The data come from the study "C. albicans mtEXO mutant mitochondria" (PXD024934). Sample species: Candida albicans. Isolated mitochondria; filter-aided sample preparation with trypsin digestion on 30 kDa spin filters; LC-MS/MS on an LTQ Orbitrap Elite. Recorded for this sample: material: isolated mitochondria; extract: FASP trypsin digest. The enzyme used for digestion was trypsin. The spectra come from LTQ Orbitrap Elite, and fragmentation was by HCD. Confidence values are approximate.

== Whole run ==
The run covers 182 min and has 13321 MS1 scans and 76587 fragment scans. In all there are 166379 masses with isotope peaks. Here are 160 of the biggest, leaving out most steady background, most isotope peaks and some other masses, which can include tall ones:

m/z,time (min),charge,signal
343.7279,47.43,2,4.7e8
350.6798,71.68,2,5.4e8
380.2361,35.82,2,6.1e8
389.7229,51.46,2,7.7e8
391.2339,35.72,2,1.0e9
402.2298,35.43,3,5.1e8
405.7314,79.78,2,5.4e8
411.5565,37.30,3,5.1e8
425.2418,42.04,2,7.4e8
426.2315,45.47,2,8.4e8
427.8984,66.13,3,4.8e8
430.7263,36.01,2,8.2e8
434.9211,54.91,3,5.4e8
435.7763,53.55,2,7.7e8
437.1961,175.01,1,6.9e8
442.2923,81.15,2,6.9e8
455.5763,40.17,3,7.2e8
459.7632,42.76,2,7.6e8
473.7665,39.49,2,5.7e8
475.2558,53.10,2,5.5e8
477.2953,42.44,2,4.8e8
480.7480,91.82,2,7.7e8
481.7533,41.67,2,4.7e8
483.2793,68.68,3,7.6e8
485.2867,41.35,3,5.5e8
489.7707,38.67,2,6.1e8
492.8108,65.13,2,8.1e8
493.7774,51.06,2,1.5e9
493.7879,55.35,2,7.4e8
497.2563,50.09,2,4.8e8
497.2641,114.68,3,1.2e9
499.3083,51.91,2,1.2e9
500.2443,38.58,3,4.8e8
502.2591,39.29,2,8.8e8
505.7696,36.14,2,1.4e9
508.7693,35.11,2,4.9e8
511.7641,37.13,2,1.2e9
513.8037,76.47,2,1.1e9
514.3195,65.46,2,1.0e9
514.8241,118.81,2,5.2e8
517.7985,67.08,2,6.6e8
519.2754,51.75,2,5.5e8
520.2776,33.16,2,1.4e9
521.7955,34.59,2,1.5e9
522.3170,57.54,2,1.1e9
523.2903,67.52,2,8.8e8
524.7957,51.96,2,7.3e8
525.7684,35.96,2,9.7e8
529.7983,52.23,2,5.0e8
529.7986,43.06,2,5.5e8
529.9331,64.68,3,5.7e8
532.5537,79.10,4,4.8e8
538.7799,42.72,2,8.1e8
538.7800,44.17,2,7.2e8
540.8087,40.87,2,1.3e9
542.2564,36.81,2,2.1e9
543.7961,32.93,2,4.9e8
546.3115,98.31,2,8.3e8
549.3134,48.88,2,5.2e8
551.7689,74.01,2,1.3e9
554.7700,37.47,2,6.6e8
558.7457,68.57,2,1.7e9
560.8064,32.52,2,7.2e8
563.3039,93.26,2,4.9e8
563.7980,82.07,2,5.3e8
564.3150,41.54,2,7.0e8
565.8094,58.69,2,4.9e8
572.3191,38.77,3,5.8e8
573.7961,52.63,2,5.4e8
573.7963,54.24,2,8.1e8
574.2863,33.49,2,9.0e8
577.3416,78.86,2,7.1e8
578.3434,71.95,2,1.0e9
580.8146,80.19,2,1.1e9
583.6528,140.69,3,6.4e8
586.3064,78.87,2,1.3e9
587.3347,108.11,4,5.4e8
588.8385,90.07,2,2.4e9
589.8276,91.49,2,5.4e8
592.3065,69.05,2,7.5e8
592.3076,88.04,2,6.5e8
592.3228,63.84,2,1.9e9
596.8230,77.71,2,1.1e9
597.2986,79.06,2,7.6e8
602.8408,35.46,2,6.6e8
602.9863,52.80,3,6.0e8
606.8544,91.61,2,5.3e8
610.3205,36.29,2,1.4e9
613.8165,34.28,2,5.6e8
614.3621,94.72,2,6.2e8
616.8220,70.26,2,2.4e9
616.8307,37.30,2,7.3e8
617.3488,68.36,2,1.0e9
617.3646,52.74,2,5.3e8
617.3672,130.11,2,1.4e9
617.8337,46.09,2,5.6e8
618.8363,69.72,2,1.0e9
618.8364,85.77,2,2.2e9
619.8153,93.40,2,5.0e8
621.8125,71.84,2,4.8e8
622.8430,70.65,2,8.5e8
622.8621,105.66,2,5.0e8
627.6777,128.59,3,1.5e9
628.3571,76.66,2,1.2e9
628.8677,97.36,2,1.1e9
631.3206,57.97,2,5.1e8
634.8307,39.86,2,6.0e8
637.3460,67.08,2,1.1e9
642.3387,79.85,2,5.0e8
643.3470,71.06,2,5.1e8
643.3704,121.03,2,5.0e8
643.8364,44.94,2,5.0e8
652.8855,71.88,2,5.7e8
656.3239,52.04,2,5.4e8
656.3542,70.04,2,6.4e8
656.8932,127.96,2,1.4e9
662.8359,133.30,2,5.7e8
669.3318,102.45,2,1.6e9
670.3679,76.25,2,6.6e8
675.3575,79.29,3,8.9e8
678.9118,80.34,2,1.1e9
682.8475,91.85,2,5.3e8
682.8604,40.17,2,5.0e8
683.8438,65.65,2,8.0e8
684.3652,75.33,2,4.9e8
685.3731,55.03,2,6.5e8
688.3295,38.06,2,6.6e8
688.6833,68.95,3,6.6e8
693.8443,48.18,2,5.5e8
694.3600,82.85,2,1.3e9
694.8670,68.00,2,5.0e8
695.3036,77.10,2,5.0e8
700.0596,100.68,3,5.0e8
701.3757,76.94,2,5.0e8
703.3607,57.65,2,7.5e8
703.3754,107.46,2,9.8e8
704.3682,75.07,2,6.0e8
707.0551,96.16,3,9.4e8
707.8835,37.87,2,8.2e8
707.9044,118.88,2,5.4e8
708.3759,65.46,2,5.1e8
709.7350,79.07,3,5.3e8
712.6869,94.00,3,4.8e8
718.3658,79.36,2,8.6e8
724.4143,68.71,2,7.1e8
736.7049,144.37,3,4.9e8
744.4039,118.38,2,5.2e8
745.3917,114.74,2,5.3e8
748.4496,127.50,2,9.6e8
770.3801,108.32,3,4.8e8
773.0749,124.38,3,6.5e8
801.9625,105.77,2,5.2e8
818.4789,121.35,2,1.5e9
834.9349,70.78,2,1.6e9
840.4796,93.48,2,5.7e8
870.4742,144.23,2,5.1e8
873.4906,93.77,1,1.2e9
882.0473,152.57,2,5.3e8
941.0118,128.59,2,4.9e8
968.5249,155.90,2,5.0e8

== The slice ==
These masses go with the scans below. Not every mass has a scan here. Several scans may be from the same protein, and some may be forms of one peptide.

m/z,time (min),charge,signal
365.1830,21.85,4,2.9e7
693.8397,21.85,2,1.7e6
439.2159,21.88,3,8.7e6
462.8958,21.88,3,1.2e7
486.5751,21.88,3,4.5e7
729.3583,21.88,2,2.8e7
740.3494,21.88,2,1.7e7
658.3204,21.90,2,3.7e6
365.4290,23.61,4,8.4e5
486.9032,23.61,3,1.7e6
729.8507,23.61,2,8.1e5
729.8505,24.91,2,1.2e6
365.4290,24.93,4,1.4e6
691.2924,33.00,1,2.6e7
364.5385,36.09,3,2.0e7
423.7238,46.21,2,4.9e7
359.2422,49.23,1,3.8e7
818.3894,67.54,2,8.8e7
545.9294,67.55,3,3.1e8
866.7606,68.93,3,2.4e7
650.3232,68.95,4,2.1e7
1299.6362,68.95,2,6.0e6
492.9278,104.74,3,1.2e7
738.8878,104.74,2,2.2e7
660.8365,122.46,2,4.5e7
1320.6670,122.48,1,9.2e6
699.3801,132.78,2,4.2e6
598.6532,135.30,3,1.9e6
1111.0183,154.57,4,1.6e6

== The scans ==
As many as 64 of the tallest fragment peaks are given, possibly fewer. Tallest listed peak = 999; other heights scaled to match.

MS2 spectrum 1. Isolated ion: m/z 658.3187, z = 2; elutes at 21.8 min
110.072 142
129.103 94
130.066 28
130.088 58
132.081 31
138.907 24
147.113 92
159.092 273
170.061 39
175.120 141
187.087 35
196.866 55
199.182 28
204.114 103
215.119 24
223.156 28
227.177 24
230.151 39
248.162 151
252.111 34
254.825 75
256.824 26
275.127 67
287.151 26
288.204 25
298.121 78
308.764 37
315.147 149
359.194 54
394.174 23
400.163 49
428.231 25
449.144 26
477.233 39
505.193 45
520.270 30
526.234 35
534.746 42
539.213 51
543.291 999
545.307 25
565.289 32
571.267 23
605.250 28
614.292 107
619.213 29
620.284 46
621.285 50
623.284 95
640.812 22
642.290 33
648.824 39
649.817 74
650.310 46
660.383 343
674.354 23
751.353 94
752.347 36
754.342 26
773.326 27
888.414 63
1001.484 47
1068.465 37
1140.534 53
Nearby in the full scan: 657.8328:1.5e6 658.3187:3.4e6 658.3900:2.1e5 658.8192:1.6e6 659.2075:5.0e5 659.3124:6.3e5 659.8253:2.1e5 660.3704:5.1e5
Peak assignments: 110.072 = immonium H, 129.103 = y1-18, 130.088 = y1-17, 147.113 = y1, 159.092 = immonium W, 230.151 = y2-18, 248.162 = y2, 287.151 = a2, 298.121 = b2-17, 315.147 = b2, 428.231 = b3, 477.233 = y4, 526.234 = b8-17^2, 534.746 = b8^2, 565.289 = b4, 614.292 = y5, 751.353 = y6, 888.414 = y7
Hits:
* WQIHHHNDTK (confidence 99%)
Source protein: NADH dehydrogenase [ubiquinone] 1 alpha subcomplex subunit (CAALFM_C302190CA, Q5AJG7)

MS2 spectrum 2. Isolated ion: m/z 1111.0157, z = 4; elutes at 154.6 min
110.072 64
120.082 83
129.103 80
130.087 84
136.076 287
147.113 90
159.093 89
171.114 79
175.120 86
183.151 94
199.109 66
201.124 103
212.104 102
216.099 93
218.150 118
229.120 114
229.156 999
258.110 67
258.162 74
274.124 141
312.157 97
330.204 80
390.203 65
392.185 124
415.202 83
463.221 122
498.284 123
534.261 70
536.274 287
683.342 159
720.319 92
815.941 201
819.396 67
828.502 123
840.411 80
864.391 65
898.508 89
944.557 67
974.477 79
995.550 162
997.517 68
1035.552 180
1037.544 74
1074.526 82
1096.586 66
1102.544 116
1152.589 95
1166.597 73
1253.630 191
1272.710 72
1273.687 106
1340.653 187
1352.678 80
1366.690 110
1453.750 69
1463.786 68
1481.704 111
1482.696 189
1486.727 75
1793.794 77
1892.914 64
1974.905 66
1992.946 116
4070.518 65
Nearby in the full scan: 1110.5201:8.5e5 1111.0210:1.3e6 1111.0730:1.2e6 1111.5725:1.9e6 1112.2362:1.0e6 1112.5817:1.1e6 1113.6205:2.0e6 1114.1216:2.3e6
Peak assignments: 110.072 = immonium H, 129.103 = y1-18, 130.087 = y1-17, 136.076 = immonium Y, 147.113 = y1, 159.093 = immonium W, 201.124 = y2-17, 218.150 = y2, 258.162 = a2, 390.203 = y4, 392.185 = int VEY, 415.202 = b3, 498.284 = y10^2, 898.508 = y9, 995.550 = y10, 1096.586 = y11, 1352.678 = y14-17, 1486.727 = y27^2
Hits:
* WVEYSQWNQDMSQVEPGWHYWLGYGTN[+0.9840]TPPNALIGDAK with an M+2 precursor (confidence 50%)
* something unlisted (confidence 50%)
Source protein: NADH dehydrogenase [ubiquinone] 1 alpha subcomplex subunit (CAALFM_C302190CA, Q5AJG7), if the peptide is right

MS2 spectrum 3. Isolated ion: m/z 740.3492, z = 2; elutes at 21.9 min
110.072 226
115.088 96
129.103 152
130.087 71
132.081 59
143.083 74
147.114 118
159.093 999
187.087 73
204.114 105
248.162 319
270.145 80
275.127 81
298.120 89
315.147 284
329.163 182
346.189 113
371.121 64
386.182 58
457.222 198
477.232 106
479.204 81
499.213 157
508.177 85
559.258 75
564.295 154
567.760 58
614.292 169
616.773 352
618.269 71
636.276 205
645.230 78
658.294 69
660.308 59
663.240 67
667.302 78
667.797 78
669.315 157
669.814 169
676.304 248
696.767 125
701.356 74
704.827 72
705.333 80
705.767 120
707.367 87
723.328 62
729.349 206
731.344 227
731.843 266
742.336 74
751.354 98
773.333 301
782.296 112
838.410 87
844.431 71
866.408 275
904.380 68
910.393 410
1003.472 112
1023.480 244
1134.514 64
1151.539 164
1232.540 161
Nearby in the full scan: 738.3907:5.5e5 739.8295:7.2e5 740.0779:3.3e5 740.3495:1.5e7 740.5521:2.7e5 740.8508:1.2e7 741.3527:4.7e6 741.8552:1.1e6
Peak assignments: no assignments
Hits: not identified

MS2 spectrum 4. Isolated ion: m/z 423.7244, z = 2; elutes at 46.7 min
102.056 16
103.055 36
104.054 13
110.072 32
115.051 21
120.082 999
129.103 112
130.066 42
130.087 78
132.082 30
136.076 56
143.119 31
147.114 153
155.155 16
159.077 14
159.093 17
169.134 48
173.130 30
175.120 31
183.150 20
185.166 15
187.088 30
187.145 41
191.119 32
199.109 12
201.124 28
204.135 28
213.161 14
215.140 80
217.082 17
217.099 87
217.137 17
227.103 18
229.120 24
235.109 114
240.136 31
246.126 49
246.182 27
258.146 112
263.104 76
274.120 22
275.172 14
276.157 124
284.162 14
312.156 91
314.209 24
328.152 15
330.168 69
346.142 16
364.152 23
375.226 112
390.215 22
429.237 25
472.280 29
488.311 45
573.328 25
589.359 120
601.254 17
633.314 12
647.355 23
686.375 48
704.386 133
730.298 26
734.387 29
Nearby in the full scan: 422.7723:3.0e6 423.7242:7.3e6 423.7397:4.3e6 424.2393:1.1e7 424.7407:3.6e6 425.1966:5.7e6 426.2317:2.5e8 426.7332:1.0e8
Peak assignments: 102.056 = immonium E, 129.103 = y1-18, 130.087 = y1-17, 147.114 = y1, 159.093 = immonium W, 246.126 = a2, 246.182 = y2, 274.120 = b2, 375.226 = y3, 472.280 = y4, 573.328 = y5
Hits:
* SWTPEVK (confidence 90%)
Source protein: NADH dehydrogenase [ubiquinone] 1 alpha subcomplex subunit (CAALFM_C302190CA, Q5AJG7)

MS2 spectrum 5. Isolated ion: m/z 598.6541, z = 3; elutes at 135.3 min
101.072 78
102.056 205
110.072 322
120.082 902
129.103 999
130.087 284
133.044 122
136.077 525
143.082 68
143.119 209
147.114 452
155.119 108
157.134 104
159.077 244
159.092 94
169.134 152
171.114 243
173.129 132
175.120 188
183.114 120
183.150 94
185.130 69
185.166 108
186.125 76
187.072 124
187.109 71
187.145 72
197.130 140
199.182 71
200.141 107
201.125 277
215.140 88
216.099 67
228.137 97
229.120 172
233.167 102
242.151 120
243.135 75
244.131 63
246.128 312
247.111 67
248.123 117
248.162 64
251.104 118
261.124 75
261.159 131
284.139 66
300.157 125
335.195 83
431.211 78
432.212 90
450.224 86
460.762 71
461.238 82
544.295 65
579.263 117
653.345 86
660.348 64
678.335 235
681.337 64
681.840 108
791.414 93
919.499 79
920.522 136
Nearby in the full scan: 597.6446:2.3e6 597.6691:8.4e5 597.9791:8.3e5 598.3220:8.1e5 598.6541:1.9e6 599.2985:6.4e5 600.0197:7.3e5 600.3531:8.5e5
Peak assignments: no assignments
Hits: not identified

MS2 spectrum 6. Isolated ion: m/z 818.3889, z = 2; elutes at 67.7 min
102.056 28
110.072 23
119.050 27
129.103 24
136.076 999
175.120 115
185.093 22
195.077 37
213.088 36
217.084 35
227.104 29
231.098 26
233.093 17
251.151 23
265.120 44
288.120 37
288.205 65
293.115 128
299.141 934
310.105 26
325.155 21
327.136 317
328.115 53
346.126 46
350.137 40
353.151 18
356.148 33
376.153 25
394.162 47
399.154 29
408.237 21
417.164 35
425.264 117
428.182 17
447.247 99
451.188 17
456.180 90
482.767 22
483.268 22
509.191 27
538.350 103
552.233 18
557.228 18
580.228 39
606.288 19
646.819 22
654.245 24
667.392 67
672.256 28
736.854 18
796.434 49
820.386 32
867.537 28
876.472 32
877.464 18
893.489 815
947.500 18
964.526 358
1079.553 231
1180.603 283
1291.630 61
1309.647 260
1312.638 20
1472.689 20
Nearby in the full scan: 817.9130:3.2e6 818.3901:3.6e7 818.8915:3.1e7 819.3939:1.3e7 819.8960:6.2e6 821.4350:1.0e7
Peak assignments: 102.056 = immonium E, 110.072 = immonium H, 136.076 = immonium Y, 175.120 = y1, 213.088 = int ET-18, 217.084 = int TD, 227.104 = int PE, 231.098 = int ET, 251.151 = int IH, 265.120 = int YE-28, 288.120 = int TDA, 288.205 = y2, 293.115 = int YE, 299.141 = a2, 327.136 = b2, 328.115 = int ETD-18, 346.126 = int ETD, 356.148 = int PEE, 376.153 = int YET-18, 394.162 = int YET, 408.237 = y3-17, 417.164 = int ETDA, 425.264 = y3, 428.182 = a3, 447.247 = y7^2, 456.180 = b3, 482.767 = y8^2, 483.268 = y8^2 M+1, 509.191 = int YETD, 538.350 = y4, 557.228 = b4, 606.288 = int PEEIH, 646.819 = y11-17^2, 654.245 = b5-18, 667.392 = y5, 672.256 = b5, 736.854 = y12^2, 796.434 = y6, 893.489 = y7, 947.500 = y8-17, 964.526 = y8, 1079.553 = y9, 1180.603 = y10, 1291.630 = y11-18, 1309.647 = y11
Hits:
* YYETDAPEEIHLR (confidence 99%)
Source protein: NADH dehydrogenase [ubiquinone] 1 alpha subcomplex subunit (CAALFM_C302190CA, Q5AJG7)

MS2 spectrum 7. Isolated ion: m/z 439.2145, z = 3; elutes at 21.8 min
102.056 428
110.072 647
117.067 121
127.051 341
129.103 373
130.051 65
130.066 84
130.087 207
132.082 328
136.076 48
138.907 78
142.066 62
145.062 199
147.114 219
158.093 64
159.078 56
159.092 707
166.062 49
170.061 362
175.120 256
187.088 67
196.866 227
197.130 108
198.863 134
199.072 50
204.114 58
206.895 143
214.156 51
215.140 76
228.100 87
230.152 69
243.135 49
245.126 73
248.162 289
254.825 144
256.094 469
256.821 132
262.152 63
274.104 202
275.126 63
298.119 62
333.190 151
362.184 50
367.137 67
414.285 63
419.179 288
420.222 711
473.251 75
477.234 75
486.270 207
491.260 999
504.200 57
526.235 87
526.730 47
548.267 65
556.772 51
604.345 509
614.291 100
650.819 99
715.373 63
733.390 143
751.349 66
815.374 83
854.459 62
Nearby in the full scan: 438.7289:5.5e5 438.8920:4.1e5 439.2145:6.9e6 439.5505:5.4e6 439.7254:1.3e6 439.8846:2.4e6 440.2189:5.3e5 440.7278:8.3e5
Same neutral mass as scan 1, at another charge and at about the same time. The peaks in common include that scan's y1, y2, y4, y5 and y6.
Peak assignments: 110.072 = immonium H, 129.103 = y1-18, 130.087 = y1-17, 147.114 = y1, 159.092 = immonium W, 230.152 = y2-18, 248.162 = y2, 298.119 = b2-17, 367.137 = int HND, 477.234 = y4, 504.200 = int HHND, 526.235 = b8-17^2, 548.267 = b4-17, 556.772 = y9-17^2, 614.291 = y5, 751.349 = y6
Hits:
* WQIHHHNDTK (confidence 95%)
Source protein: NADH dehydrogenase [ubiquinone] 1 alpha subcomplex subunit (CAALFM_C302190CA, Q5AJG7)

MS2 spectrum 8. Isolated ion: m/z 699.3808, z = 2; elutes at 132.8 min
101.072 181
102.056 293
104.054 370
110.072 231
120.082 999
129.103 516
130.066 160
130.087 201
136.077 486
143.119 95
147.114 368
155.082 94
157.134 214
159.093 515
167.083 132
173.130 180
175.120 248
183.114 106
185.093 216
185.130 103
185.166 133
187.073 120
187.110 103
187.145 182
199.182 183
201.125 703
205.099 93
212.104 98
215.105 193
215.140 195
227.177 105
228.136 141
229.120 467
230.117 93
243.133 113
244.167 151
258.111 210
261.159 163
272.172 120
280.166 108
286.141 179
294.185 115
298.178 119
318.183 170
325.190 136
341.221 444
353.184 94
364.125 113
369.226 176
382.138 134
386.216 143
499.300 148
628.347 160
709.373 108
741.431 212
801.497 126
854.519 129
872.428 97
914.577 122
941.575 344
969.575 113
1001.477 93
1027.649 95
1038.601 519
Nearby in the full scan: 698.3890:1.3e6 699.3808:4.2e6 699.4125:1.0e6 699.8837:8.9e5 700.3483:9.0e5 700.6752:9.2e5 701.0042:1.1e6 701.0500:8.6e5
Peak assignments: 102.056 = immonium E, 104.054 = immonium M, 175.120 = y1, 201.125 = a2, 229.120 = b2, 280.166 = int PSL-18, 298.178 = int PSL, 325.190 = int LPN, 386.216 = y3, 499.300 = y4, 628.347 = y5, 741.431 = y6, 854.519 = y7, 1038.601 = y9
Hits:
* DLMPSLLELPNR (confidence 99%)
Source protein: Saccharopine dehydrogenase [NAD(+), L-lysine-forming] (LYS1, P43065)

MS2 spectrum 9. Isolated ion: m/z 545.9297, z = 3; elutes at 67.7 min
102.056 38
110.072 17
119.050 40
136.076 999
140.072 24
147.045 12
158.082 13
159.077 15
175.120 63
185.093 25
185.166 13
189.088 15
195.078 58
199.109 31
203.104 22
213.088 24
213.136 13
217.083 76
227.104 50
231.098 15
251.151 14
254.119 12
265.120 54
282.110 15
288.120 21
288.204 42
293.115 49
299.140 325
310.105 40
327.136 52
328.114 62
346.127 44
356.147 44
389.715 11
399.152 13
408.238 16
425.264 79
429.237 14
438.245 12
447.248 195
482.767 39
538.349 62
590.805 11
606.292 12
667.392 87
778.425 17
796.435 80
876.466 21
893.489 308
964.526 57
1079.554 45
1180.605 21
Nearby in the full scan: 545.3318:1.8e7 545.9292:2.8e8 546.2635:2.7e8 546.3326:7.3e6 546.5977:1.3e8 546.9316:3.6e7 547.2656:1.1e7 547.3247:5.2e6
The same neutral mass as scan 6, in a different charge state and at about the same time. The peaks in common include scan 6's y5, y6, y7, y7^2, y8, y8^2, y9 and y10.
Peak assignments: 102.056 = immonium E, 110.072 = immonium H, 136.076 = immonium Y, 175.120 = y1, 189.088 = int TD-28, 199.109 = int PE-28, 203.104 = int ET-28, 213.088 = int ET-18, 213.136 = y3^2, 217.083 = int TD, 227.104 = int PE, 231.098 = int ET, 251.151 = int IH, 265.120 = int YE-28, 288.120 = int TDA, 288.204 = y2, 293.115 = int YE, 299.140 = a2, 327.136 = b2, 328.114 = int ETD-18, 346.127 = int ETD, 356.147 = int PEE, 389.715 = y6-18^2, 408.238 = y3-17, 425.264 = y3, 438.245 = y7-18^2, 447.248 = y7^2, 482.767 = y8^2, 538.349 = y4, 590.805 = y10^2, 606.292 = int PEEIH, 667.392 = y5, 778.425 = y6-18, 796.435 = y6, 876.466 = y7-17, 893.489 = y7, 964.526 = y8, 1079.554 = y9, 1180.605 = y10
Hits:
* YYETDAPEEIHLR (confidence 99%)
Source protein: NADH dehydrogenase [ubiquinone] 1 alpha subcomplex subunit (CAALFM_C302190CA, Q5AJG7)

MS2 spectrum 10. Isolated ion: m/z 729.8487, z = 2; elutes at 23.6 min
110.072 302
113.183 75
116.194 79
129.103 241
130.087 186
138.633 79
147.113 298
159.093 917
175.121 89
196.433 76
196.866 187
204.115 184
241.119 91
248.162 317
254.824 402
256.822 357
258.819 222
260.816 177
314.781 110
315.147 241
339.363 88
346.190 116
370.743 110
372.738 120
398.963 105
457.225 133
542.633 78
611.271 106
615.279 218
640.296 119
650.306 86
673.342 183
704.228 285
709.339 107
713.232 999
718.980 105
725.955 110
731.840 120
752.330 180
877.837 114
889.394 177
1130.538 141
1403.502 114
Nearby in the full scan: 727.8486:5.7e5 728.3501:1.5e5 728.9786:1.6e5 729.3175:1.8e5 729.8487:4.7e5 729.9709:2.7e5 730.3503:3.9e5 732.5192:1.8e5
Peak assignments: 110.072 = immonium H, 129.103 = y1-18, 130.087 = y1-17, 147.113 = y1, 159.093 = immonium W, 248.162 = y2, 457.225 = b4, 615.279 = y5, 650.306 = y10-17^2, 752.330 = y6, 889.394 = y7, 1130.538 = y9
Hits:
* AAWQIHHHN[+0.9840]DTK (confidence 95%)
Source protein: NADH dehydrogenase [ubiquinone] 1 alpha subcomplex subunit (CAALFM_C302190CA, Q5AJG7)

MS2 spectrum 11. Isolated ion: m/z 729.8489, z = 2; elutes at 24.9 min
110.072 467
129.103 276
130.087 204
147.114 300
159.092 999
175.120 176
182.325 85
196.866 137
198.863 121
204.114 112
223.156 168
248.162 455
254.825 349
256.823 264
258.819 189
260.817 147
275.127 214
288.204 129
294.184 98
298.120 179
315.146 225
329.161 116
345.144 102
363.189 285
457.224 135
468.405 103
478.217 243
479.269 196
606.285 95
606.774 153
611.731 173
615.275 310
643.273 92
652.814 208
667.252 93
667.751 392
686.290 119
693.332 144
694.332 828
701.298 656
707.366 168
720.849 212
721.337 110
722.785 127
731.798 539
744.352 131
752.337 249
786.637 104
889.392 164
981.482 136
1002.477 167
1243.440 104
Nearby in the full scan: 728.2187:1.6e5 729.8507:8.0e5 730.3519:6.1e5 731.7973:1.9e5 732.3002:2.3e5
The same precursor as scan 10. Shared peaks include that scan's b4, y1, y2, y5, y6 and y7.
Peak assignments: 110.072 = immonium H, 129.103 = y1-18, 130.087 = y1-17, 147.114 = y1, 159.092 = immonium W, 248.162 = y2, 275.127 = int HH, 315.146 = int WQ, 329.161 = b3, 363.189 = y3, 457.224 = b4, 478.217 = y4, 615.275 = y5, 694.332 = y11^2, 707.366 = b6, 720.849 = precursor-18^2, 721.337 = precursor-17^2, 752.337 = y6, 889.392 = y7, 981.482 = b8, 1002.477 = y8
Hits:
* AAWQIHHHN[+0.9840]DTK (confidence 99%)
Source protein: NADH dehydrogenase [ubiquinone] 1 alpha subcomplex subunit (CAALFM_C302190CA, Q5AJG7)

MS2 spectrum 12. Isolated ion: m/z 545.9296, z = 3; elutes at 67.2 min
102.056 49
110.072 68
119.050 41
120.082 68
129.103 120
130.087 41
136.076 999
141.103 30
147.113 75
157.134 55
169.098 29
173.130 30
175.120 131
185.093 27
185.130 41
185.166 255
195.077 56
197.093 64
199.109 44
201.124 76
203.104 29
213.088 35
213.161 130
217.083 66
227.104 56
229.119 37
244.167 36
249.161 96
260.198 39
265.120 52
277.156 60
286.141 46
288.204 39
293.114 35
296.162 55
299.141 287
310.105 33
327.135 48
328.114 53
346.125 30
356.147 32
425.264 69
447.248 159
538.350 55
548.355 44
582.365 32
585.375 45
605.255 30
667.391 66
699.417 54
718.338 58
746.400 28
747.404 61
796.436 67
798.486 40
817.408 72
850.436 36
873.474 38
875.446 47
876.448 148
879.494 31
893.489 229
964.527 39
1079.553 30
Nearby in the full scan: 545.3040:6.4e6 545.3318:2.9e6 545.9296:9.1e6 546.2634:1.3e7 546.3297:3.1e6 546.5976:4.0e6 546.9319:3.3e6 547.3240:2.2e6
Same precursor as scan 9. The peaks in common include that scan's y3, y4, y5, y6, y7, y7^2, y8 and y9.
Peak assignments: 102.056 = immonium E, 110.072 = immonium H, 136.076 = immonium Y, 141.103 = int AP-28, 169.098 = int AP, 175.120 = y1, 199.109 = int PE-28, 217.083 = int TD, 227.104 = int PE, 265.120 = int YE-28, 288.204 = y2, 293.114 = int YE, 299.141 = a2, 327.135 = b2, 328.114 = int ETD-18, 346.125 = int ETD, 356.147 = int PEE, 425.264 = y3, 447.248 = y7^2, 538.350 = y4, 667.391 = y5, 796.436 = y6, 893.489 = y7, 964.527 = y8, 1079.553 = y9
Hits:
* YYETDAPEEIHLR (confidence 99%)
Source protein: NADH dehydrogenase [ubiquinone] 1 alpha subcomplex subunit (CAALFM_C302190CA, Q5AJG7)

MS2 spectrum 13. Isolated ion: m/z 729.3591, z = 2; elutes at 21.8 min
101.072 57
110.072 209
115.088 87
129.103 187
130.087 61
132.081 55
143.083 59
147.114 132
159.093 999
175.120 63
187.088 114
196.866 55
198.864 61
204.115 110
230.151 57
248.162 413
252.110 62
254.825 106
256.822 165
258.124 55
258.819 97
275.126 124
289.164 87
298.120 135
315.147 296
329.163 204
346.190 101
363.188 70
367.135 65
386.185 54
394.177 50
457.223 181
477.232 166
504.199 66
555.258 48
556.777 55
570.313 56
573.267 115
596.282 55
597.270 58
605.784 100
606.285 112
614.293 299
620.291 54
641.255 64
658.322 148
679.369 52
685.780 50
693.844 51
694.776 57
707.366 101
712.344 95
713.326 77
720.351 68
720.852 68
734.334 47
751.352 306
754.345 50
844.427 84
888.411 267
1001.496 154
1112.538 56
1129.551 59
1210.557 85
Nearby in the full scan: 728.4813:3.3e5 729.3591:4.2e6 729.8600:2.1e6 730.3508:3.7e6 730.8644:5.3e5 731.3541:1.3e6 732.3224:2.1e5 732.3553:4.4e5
Compared with scan 10, the neutral mass is about 0.98 Da lighter. Shared peaks include scan 10's b4, y1 and y2. Shifted by that mass: that scan's y5 to 614.293, y6 to 751.352, y7 to 888.411, y9 to 1129.551.
Peak assignments: 101.072 = immonium Q, 110.072 = immonium H, 115.088 = a2, 129.103 = y1-18, 130.087 = y1-17, 143.083 = b2, 147.114 = y1, 159.093 = immonium W, 230.151 = y2-18, 248.162 = y2, 252.110 = int HN, 258.124 = int AW, 275.126 = int HH, 315.147 = int WQ, 329.163 = b3, 363.188 = y3, 367.135 = int HND, 386.185 = int AWQ, 457.223 = b4, 477.232 = y4, 504.199 = int HHND, 596.282 = y5-18, 597.270 = y5-17, 605.784 = b10^2, 606.285 = b10^2 M+1, 614.293 = y5, 658.322 = y10^2, 679.369 = a6, 693.844 = y11^2, 707.366 = b6, 720.351 = precursor-18^2, 720.852 = precursor-17^2, 751.352 = y6, 844.427 = b7, 888.411 = y7, 1001.496 = y8, 1112.538 = y9-17, 1129.551 = y9, 1210.557 = b10
Hits:
* AAWQIHHHNDTK (confidence 99%)
Source protein: NADH dehydrogenase [ubiquinone] 1 alpha subcomplex subunit (CAALFM_C302190CA, Q5AJG7)

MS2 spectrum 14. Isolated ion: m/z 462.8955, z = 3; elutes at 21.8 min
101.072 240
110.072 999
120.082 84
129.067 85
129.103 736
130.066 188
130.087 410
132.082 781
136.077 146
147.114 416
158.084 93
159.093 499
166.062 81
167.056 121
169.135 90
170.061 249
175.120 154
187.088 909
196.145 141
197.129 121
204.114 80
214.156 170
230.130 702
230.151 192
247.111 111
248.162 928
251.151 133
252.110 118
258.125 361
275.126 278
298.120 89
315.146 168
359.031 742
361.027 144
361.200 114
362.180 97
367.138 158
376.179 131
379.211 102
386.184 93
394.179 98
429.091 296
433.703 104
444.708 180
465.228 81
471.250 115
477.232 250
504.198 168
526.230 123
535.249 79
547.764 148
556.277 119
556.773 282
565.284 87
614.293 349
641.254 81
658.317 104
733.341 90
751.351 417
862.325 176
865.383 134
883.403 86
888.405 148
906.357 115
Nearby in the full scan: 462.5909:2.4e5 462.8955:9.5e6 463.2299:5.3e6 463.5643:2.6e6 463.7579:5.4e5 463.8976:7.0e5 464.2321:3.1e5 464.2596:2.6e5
Relative to scan 13, this peptide measures about 71.04 Da lighter. The two peak together, so the shorter may have broken off the longer in the ion source. The peaks in common include that scan's y1, y2, y4, y5, y6, y7 and y10^2. Shifted by that mass: that scan's b3 to 258.125 (b2 here), b4 to 386.184 (b3 here).
Peak assignments: 101.072 = immonium Q, 110.072 = immonium H, 129.103 = y1-18, 130.087 = y1-17, 147.114 = y1, 159.093 = immonium W, 230.130 = a2, 230.151 = y2-18, 248.162 = y2, 251.151 = int IH, 252.110 = int HN, 258.125 = b2, 275.126 = int HH, 315.146 = int WQ, 367.138 = int HND, 376.179 = y6^2, 379.211 = int QIH, 386.184 = b3, 444.708 = y7^2, 477.232 = y4, 504.198 = int HHND, 526.230 = int HHHN, 556.277 = y9-18^2, 556.773 = y9-17^2, 565.284 = y9^2, 614.293 = y5, 658.317 = y10^2, 733.341 = y6-18, 751.351 = y6, 888.405 = y7
Hits:
* AWQIHHHNDTK (confidence 99%)
Source protein: NADH dehydrogenase [ubiquinone] 1 alpha subcomplex subunit (CAALFM_C302190CA, Q5AJG7)

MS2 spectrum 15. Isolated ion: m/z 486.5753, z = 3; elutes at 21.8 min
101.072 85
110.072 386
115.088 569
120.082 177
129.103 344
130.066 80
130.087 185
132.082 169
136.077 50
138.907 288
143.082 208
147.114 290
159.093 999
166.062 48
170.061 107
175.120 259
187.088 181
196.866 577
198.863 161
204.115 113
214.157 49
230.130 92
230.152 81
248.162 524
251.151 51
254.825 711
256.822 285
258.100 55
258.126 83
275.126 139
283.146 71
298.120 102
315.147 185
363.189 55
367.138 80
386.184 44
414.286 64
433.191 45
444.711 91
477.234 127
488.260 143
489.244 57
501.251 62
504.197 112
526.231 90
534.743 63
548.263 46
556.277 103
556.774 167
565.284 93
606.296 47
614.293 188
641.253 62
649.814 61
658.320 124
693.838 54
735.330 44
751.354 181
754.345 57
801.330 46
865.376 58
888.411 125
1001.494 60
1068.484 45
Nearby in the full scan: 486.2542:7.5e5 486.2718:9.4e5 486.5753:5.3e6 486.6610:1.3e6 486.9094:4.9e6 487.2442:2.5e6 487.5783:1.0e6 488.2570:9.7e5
The same neutral mass as scan 13, at another charge and at about the same time. Shared peaks include scan 13's y3, y4, y5, y6, y7, y8, y10^2 and y11^2.
Peak assignments: 101.072 = immonium Q, 110.072 = immonium H, 115.088 = a2, 129.103 = y1-18, 130.087 = y1-17, 143.082 = b2, 147.114 = y1, 159.093 = immonium W, 230.130 = int AW-28, 230.152 = y2-18, 248.162 = y2, 251.151 = int IH, 258.126 = int AW, 275.126 = int HH, 315.147 = int WQ, 363.189 = y3, 367.138 = int HND, 386.184 = int AWQ, 444.711 = y7^2, 477.234 = y4, 501.251 = y8^2, 504.197 = int HHND, 526.231 = int HHHN, 548.263 = b9^2, 556.277 = y9-18^2, 556.774 = y9-17^2, 565.284 = y9^2, 614.293 = y5, 649.814 = y10-17^2, 658.320 = y10^2, 693.838 = y11^2, 751.354 = y6, 888.411 = y7, 1001.494 = y8
Hits:
* AAWQIHHHNDTK (confidence 99%)
Source protein: NADH dehydrogenase [ubiquinone] 1 alpha subcomplex subunit (CAALFM_C302190CA, Q5AJG7)

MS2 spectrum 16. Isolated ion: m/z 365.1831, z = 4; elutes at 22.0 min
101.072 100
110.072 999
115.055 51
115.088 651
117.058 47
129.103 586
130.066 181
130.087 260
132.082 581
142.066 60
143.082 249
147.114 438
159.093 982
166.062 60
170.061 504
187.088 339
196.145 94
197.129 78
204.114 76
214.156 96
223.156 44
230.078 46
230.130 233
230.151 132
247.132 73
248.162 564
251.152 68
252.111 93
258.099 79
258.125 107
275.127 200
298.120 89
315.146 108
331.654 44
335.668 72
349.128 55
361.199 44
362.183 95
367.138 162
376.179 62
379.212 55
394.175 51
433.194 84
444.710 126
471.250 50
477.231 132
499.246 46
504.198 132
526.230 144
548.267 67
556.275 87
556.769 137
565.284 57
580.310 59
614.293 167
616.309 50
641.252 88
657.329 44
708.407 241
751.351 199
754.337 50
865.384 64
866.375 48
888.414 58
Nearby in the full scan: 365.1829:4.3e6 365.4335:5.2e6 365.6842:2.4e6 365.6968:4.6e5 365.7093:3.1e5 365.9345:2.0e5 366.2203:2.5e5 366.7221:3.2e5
Same neutral mass as scan 13, in a different charge state and at about the same time. Recurring here: scan 13's b2, y1, y2, y4, y5, y6 and y7.
Peak assignments: 101.072 = immonium Q, 110.072 = immonium H, 115.088 = a2, 129.103 = y1-18, 130.087 = y1-17, 143.082 = b2, 147.114 = y1, 159.093 = immonium W, 223.156 = int IH-28, 230.078 = int ND, 230.130 = int AW-28, 230.151 = y2-18, 247.132 = int HH-28, 248.162 = y2, 251.152 = int IH, 252.111 = int HN, 258.125 = int AW, 275.127 = int HH, 315.146 = int WQ, 367.138 = int HND, 376.179 = y6^2, 379.212 = int QIH, 444.710 = y7^2, 477.231 = y4, 504.198 = int HHND, 526.230 = int HHHN, 548.267 = b9^2, 556.275 = y9-18^2, 556.769 = y9-17^2, 565.284 = y9^2, 614.293 = y5, 751.351 = y6, 888.414 = y7
Hits:
* AAWQIHHHNDTK (confidence 99%)
Source protein: NADH dehydrogenase [ubiquinone] 1 alpha subcomplex subunit (CAALFM_C302190CA, Q5AJG7)

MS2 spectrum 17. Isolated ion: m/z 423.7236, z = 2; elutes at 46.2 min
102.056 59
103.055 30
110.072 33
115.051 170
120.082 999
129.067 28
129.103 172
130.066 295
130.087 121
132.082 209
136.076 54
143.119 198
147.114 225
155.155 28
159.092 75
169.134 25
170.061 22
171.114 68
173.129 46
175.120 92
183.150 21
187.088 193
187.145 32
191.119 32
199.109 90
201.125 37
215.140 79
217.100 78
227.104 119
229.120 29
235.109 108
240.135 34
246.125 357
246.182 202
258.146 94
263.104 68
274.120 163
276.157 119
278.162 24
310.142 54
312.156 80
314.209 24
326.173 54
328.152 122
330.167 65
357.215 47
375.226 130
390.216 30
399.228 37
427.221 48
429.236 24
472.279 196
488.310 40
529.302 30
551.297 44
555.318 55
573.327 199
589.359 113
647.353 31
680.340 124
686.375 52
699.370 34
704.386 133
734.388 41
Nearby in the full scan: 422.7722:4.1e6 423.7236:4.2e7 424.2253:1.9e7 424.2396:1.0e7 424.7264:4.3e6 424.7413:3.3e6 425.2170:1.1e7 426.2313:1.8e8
The same precursor as scan 4. The peaks in common include scan 4's b2, y1, y2, y3, y4 and y5.
Peak assignments: 102.056 = immonium E, 129.103 = y1-18, 130.087 = y1-17, 147.114 = y1, 159.092 = immonium W, 246.125 = a2, 246.182 = y2, 274.120 = b2, 278.162 = y5-18^2, 310.142 = int TPE-18, 326.173 = int PEV, 328.152 = int TPE, 357.215 = y3-18, 375.226 = y3, 427.221 = int TPEV, 472.279 = y4, 555.318 = y5-18, 573.327 = y5
Hits:
* SWTPEVK (confidence 99%)
Source protein: NADH dehydrogenase [ubiquinone] 1 alpha subcomplex subunit (CAALFM_C302190CA, Q5AJG7)

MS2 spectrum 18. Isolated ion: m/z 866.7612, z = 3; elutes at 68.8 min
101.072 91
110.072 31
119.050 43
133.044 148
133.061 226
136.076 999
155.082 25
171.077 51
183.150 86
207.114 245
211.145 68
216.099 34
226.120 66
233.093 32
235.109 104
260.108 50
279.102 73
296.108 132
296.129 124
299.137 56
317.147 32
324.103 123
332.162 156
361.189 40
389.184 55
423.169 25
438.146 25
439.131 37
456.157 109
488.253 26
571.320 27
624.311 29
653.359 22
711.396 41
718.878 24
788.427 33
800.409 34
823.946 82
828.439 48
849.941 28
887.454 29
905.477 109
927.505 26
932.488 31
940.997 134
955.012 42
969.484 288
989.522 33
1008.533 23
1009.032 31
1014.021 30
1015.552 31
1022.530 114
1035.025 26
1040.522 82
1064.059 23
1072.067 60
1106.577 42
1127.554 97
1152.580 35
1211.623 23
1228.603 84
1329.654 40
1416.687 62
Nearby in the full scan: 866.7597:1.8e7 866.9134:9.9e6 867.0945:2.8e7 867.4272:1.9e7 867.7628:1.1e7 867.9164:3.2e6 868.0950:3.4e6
Peak assignments: 110.072 = immonium H, 133.044 = immonium C(cam), 133.061 = y1, 136.076 = immonium Y, 155.082 = int PG, 183.150 = int PL-28, 207.114 = a2, 211.145 = int PL, 216.099 = int TN, 226.120 = int PGA, 235.109 = b2, 260.108 = int VC[+57.0215], 279.102 = y2-17, 296.108 = int C[+57.0215]Y-28, 296.129 = y2, 299.137 = int TNT-18, 317.147 = int TNT, 324.103 = int C[+57.0215]Y, 332.162 = b3, 389.184 = int PGAY, 423.169 = int YVC[+57.0215], 438.146 = y3-18, 439.131 = y3-17, 456.157 = y3, 488.253 = int PGAYV, 653.359 = int PLPAHH, 828.439 = b15^2, 887.454 = b8, 905.477 = b17^2, 932.488 = b18-17^2, 940.997 = b18^2, 1014.021 = b19-17^2, 1015.552 = b9, 1022.530 = b19^2, 1072.067 = b20^2
Hits:
* AYPLPAHHKPNLTNTPGAYVC[+57.0215]YN (confidence 99%)
Source protein: NADH dehydrogenase [ubiquinone] 1 alpha subcomplex subunit (CAALFM_C302190CA, Q5AJG7)

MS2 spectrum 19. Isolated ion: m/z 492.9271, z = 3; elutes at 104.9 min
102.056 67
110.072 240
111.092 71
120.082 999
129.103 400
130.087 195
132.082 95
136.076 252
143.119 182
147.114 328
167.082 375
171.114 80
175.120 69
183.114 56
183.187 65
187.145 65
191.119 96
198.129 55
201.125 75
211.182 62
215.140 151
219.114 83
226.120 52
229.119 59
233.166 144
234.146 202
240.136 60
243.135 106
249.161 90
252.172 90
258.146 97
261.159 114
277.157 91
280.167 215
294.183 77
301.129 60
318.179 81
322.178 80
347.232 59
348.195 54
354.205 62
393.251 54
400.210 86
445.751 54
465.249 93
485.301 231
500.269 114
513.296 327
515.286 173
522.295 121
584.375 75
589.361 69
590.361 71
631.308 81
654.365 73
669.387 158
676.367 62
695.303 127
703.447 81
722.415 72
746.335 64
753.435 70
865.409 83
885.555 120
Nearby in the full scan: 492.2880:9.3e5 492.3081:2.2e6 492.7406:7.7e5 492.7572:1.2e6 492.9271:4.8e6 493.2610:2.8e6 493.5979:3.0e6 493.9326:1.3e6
Peak assignments: 120.082 = immonium F, 129.103 = y1-18, 130.087 = y1-17, 147.114 = y1, 261.159 = y2, 318.179 = y3, 400.210 = b3, 465.249 = y4, 485.301 = a4, 513.296 = b4, 669.387 = b6, 695.303 = y6, 865.409 = y8
Hits:
* RGWLVGIDDFGNK (confidence 99%)
Source protein: NADH dehydrogenase [ubiquinone] 1 alpha subcomplex subunit (CAALFM_C302190CA, Q5AJG7)

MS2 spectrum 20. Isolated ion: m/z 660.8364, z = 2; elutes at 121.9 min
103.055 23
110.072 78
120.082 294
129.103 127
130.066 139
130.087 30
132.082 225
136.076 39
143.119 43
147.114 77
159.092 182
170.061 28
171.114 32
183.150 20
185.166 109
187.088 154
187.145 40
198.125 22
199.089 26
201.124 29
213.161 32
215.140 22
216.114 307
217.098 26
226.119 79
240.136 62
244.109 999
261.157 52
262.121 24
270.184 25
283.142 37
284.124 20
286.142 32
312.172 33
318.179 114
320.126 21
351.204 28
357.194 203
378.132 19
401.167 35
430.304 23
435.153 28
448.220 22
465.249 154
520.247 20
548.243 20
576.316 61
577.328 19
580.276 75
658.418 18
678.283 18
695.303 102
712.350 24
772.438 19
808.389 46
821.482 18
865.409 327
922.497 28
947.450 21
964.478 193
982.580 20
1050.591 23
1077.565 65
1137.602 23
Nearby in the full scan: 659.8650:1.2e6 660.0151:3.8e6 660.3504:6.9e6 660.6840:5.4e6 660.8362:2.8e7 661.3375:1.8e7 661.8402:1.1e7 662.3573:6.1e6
Against scan 19, the neutral mass is about 156.10 Da lighter. Shared peaks include that scan's y1, y2, y3, y4, y6 and y8. Shifted by that mass: scan 19's b3 to 244.109 (b2 here), b4 to 357.194 (b3 here).
Peak assignments: 120.082 = immonium F, 129.103 = y1-18, 130.087 = y1-17, 143.119 = int GI-28, 147.114 = y1, 159.092 = immonium W, 171.114 = int GI, 185.166 = int LV-28, 213.161 = int LV, 216.114 = a2, 244.109 = b2, 261.157 = y2, 270.184 = int LVG, 286.142 = int GID, 318.179 = y3, 320.126 = int DFG, 357.194 = b3, 378.132 = int DDF, 401.167 = int GIDD, 435.153 = int DDFG, 448.220 = y4-17, 465.249 = y4, 580.276 = y5, 678.283 = y6-17, 695.303 = y6, 808.389 = y7, 865.409 = y8, 947.450 = y9-17, 964.478 = y9, 1077.565 = y10
Hits:
* GWLVGIDDFGNK (confidence 99%)
Source protein: NADH dehydrogenase [ubiquinone] 1 alpha subcomplex subunit (CAALFM_C302190CA, Q5AJG7)

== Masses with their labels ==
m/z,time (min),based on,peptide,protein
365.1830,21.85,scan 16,AAWQIHHHNDTK,NADH dehydrogenase [ubiquinone] 1 alpha subcomplex subunit (Q5AJG7)
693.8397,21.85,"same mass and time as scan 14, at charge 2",AWQIHHHNDTK,NADH dehydrogenase [ubiquinone] 1 alpha subcomplex subunit (Q5AJG7)
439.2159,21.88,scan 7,WQIHHHNDTK,NADH dehydrogenase [ubiquinone] 1 alpha subcomplex subunit (Q5AJG7)
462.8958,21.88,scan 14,AWQIHHHNDTK,NADH dehydrogenase [ubiquinone] 1 alpha subcomplex subunit (Q5AJG7)
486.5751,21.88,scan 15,AAWQIHHHNDTK,NADH dehydrogenase [ubiquinone] 1 alpha subcomplex subunit (Q5AJG7)
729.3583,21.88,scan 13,AAWQIHHHNDTK,NADH dehydrogenase [ubiquinone] 1 alpha subcomplex subunit (Q5AJG7)
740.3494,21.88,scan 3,unknown,-
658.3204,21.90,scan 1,WQIHHHNDTK,NADH dehydrogenase [ubiquinone] 1 alpha subcomplex subunit (Q5AJG7)
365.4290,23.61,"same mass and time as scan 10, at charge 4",AAWQIHHHN[+0.9840]DTK,NADH dehydrogenase [ubiquinone] 1 alpha subcomplex subunit (Q5AJG7)
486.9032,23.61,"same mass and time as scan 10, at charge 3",AAWQIHHHN[+0.9840]DTK,NADH dehydrogenase [ubiquinone] 1 alpha subcomplex subunit (Q5AJG7)
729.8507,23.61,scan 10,AAWQIHHHN[+0.9840]DTK,NADH dehydrogenase [ubiquinone] 1 alpha subcomplex subunit (Q5AJG7)
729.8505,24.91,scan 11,AAWQIHHHN[+0.9840]DTK,NADH dehydrogenase [ubiquinone] 1 alpha subcomplex subunit (Q5AJG7)
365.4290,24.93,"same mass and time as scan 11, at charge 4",AAWQIHHHN[+0.9840]DTK,NADH dehydrogenase [ubiquinone] 1 alpha subcomplex subunit (Q5AJG7)
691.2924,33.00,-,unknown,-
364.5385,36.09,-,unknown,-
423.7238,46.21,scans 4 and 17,SWTPEVK,NADH dehydrogenase [ubiquinone] 1 alpha subcomplex subunit (Q5AJG7)
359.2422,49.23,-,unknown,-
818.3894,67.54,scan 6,YYETDAPEEIHLR,NADH dehydrogenase [ubiquinone] 1 alpha subcomplex subunit (Q5AJG7)
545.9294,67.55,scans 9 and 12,YYETDAPEEIHLR,NADH dehydrogenase [ubiquinone] 1 alpha subcomplex subunit (Q5AJG7)
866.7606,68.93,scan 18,AYPLPAHHKPNLTNTPGAYVC[+57.0215]YN,NADH dehydrogenase [ubiquinone] 1 alpha subcomplex subunit (Q5AJG7)
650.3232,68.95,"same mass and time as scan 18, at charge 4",AYPLPAHHKPNLTNTPGAYVC[+57.0215]YN,NADH dehydrogenase [ubiquinone] 1 alpha subcomplex subunit (Q5AJG7)
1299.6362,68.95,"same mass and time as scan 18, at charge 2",AYPLPAHHKPNLTNTPGAYVC[+57.0215]YN,NADH dehydrogenase [ubiquinone] 1 alpha subcomplex subunit (Q5AJG7)
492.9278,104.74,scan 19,RGWLVGIDDFGNK,NADH dehydrogenase [ubiquinone] 1 alpha subcomplex subunit (Q5AJG7)
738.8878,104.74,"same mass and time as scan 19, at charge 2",RGWLVGIDDFGNK,NADH dehydrogenase [ubiquinone] 1 alpha subcomplex subunit (Q5AJG7)
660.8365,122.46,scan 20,GWLVGIDDFGNK,NADH dehydrogenase [ubiquinone] 1 alpha subcomplex subunit (Q5AJG7)
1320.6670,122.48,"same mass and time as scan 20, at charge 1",GWLVGIDDFGNK,NADH dehydrogenase [ubiquinone] 1 alpha subcomplex subunit (Q5AJG7)
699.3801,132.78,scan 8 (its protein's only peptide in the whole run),DLMPSLLELPNR,LYS1 (rests on one peptide)
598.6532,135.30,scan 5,unknown,-
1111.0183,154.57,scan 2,WVEYSQWNQDMSQVEPGWHYWLGYGTN[+0.9840]TPPNALIGDAK with an M+2 precursor (uncertain),"NADH dehydrogenase [ubiquinone] 1 alpha subcomplex subunit (Q5AJG7), if the peptide is right"

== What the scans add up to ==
- Scans 1, 4, 6, 7, 9, 10, 11, 12, 13, 14, 15, 16, 17, 18, 19 and 20: 8 peptides of NADH dehydrogenase [ubiquinone] 1 alpha subcomplex subunit (CAALFM_C302190CA, Q5AJG7). These scans cover residues 20-57, 101-123 and 131-137 of its 140 residues. Scan 2 may belong here too.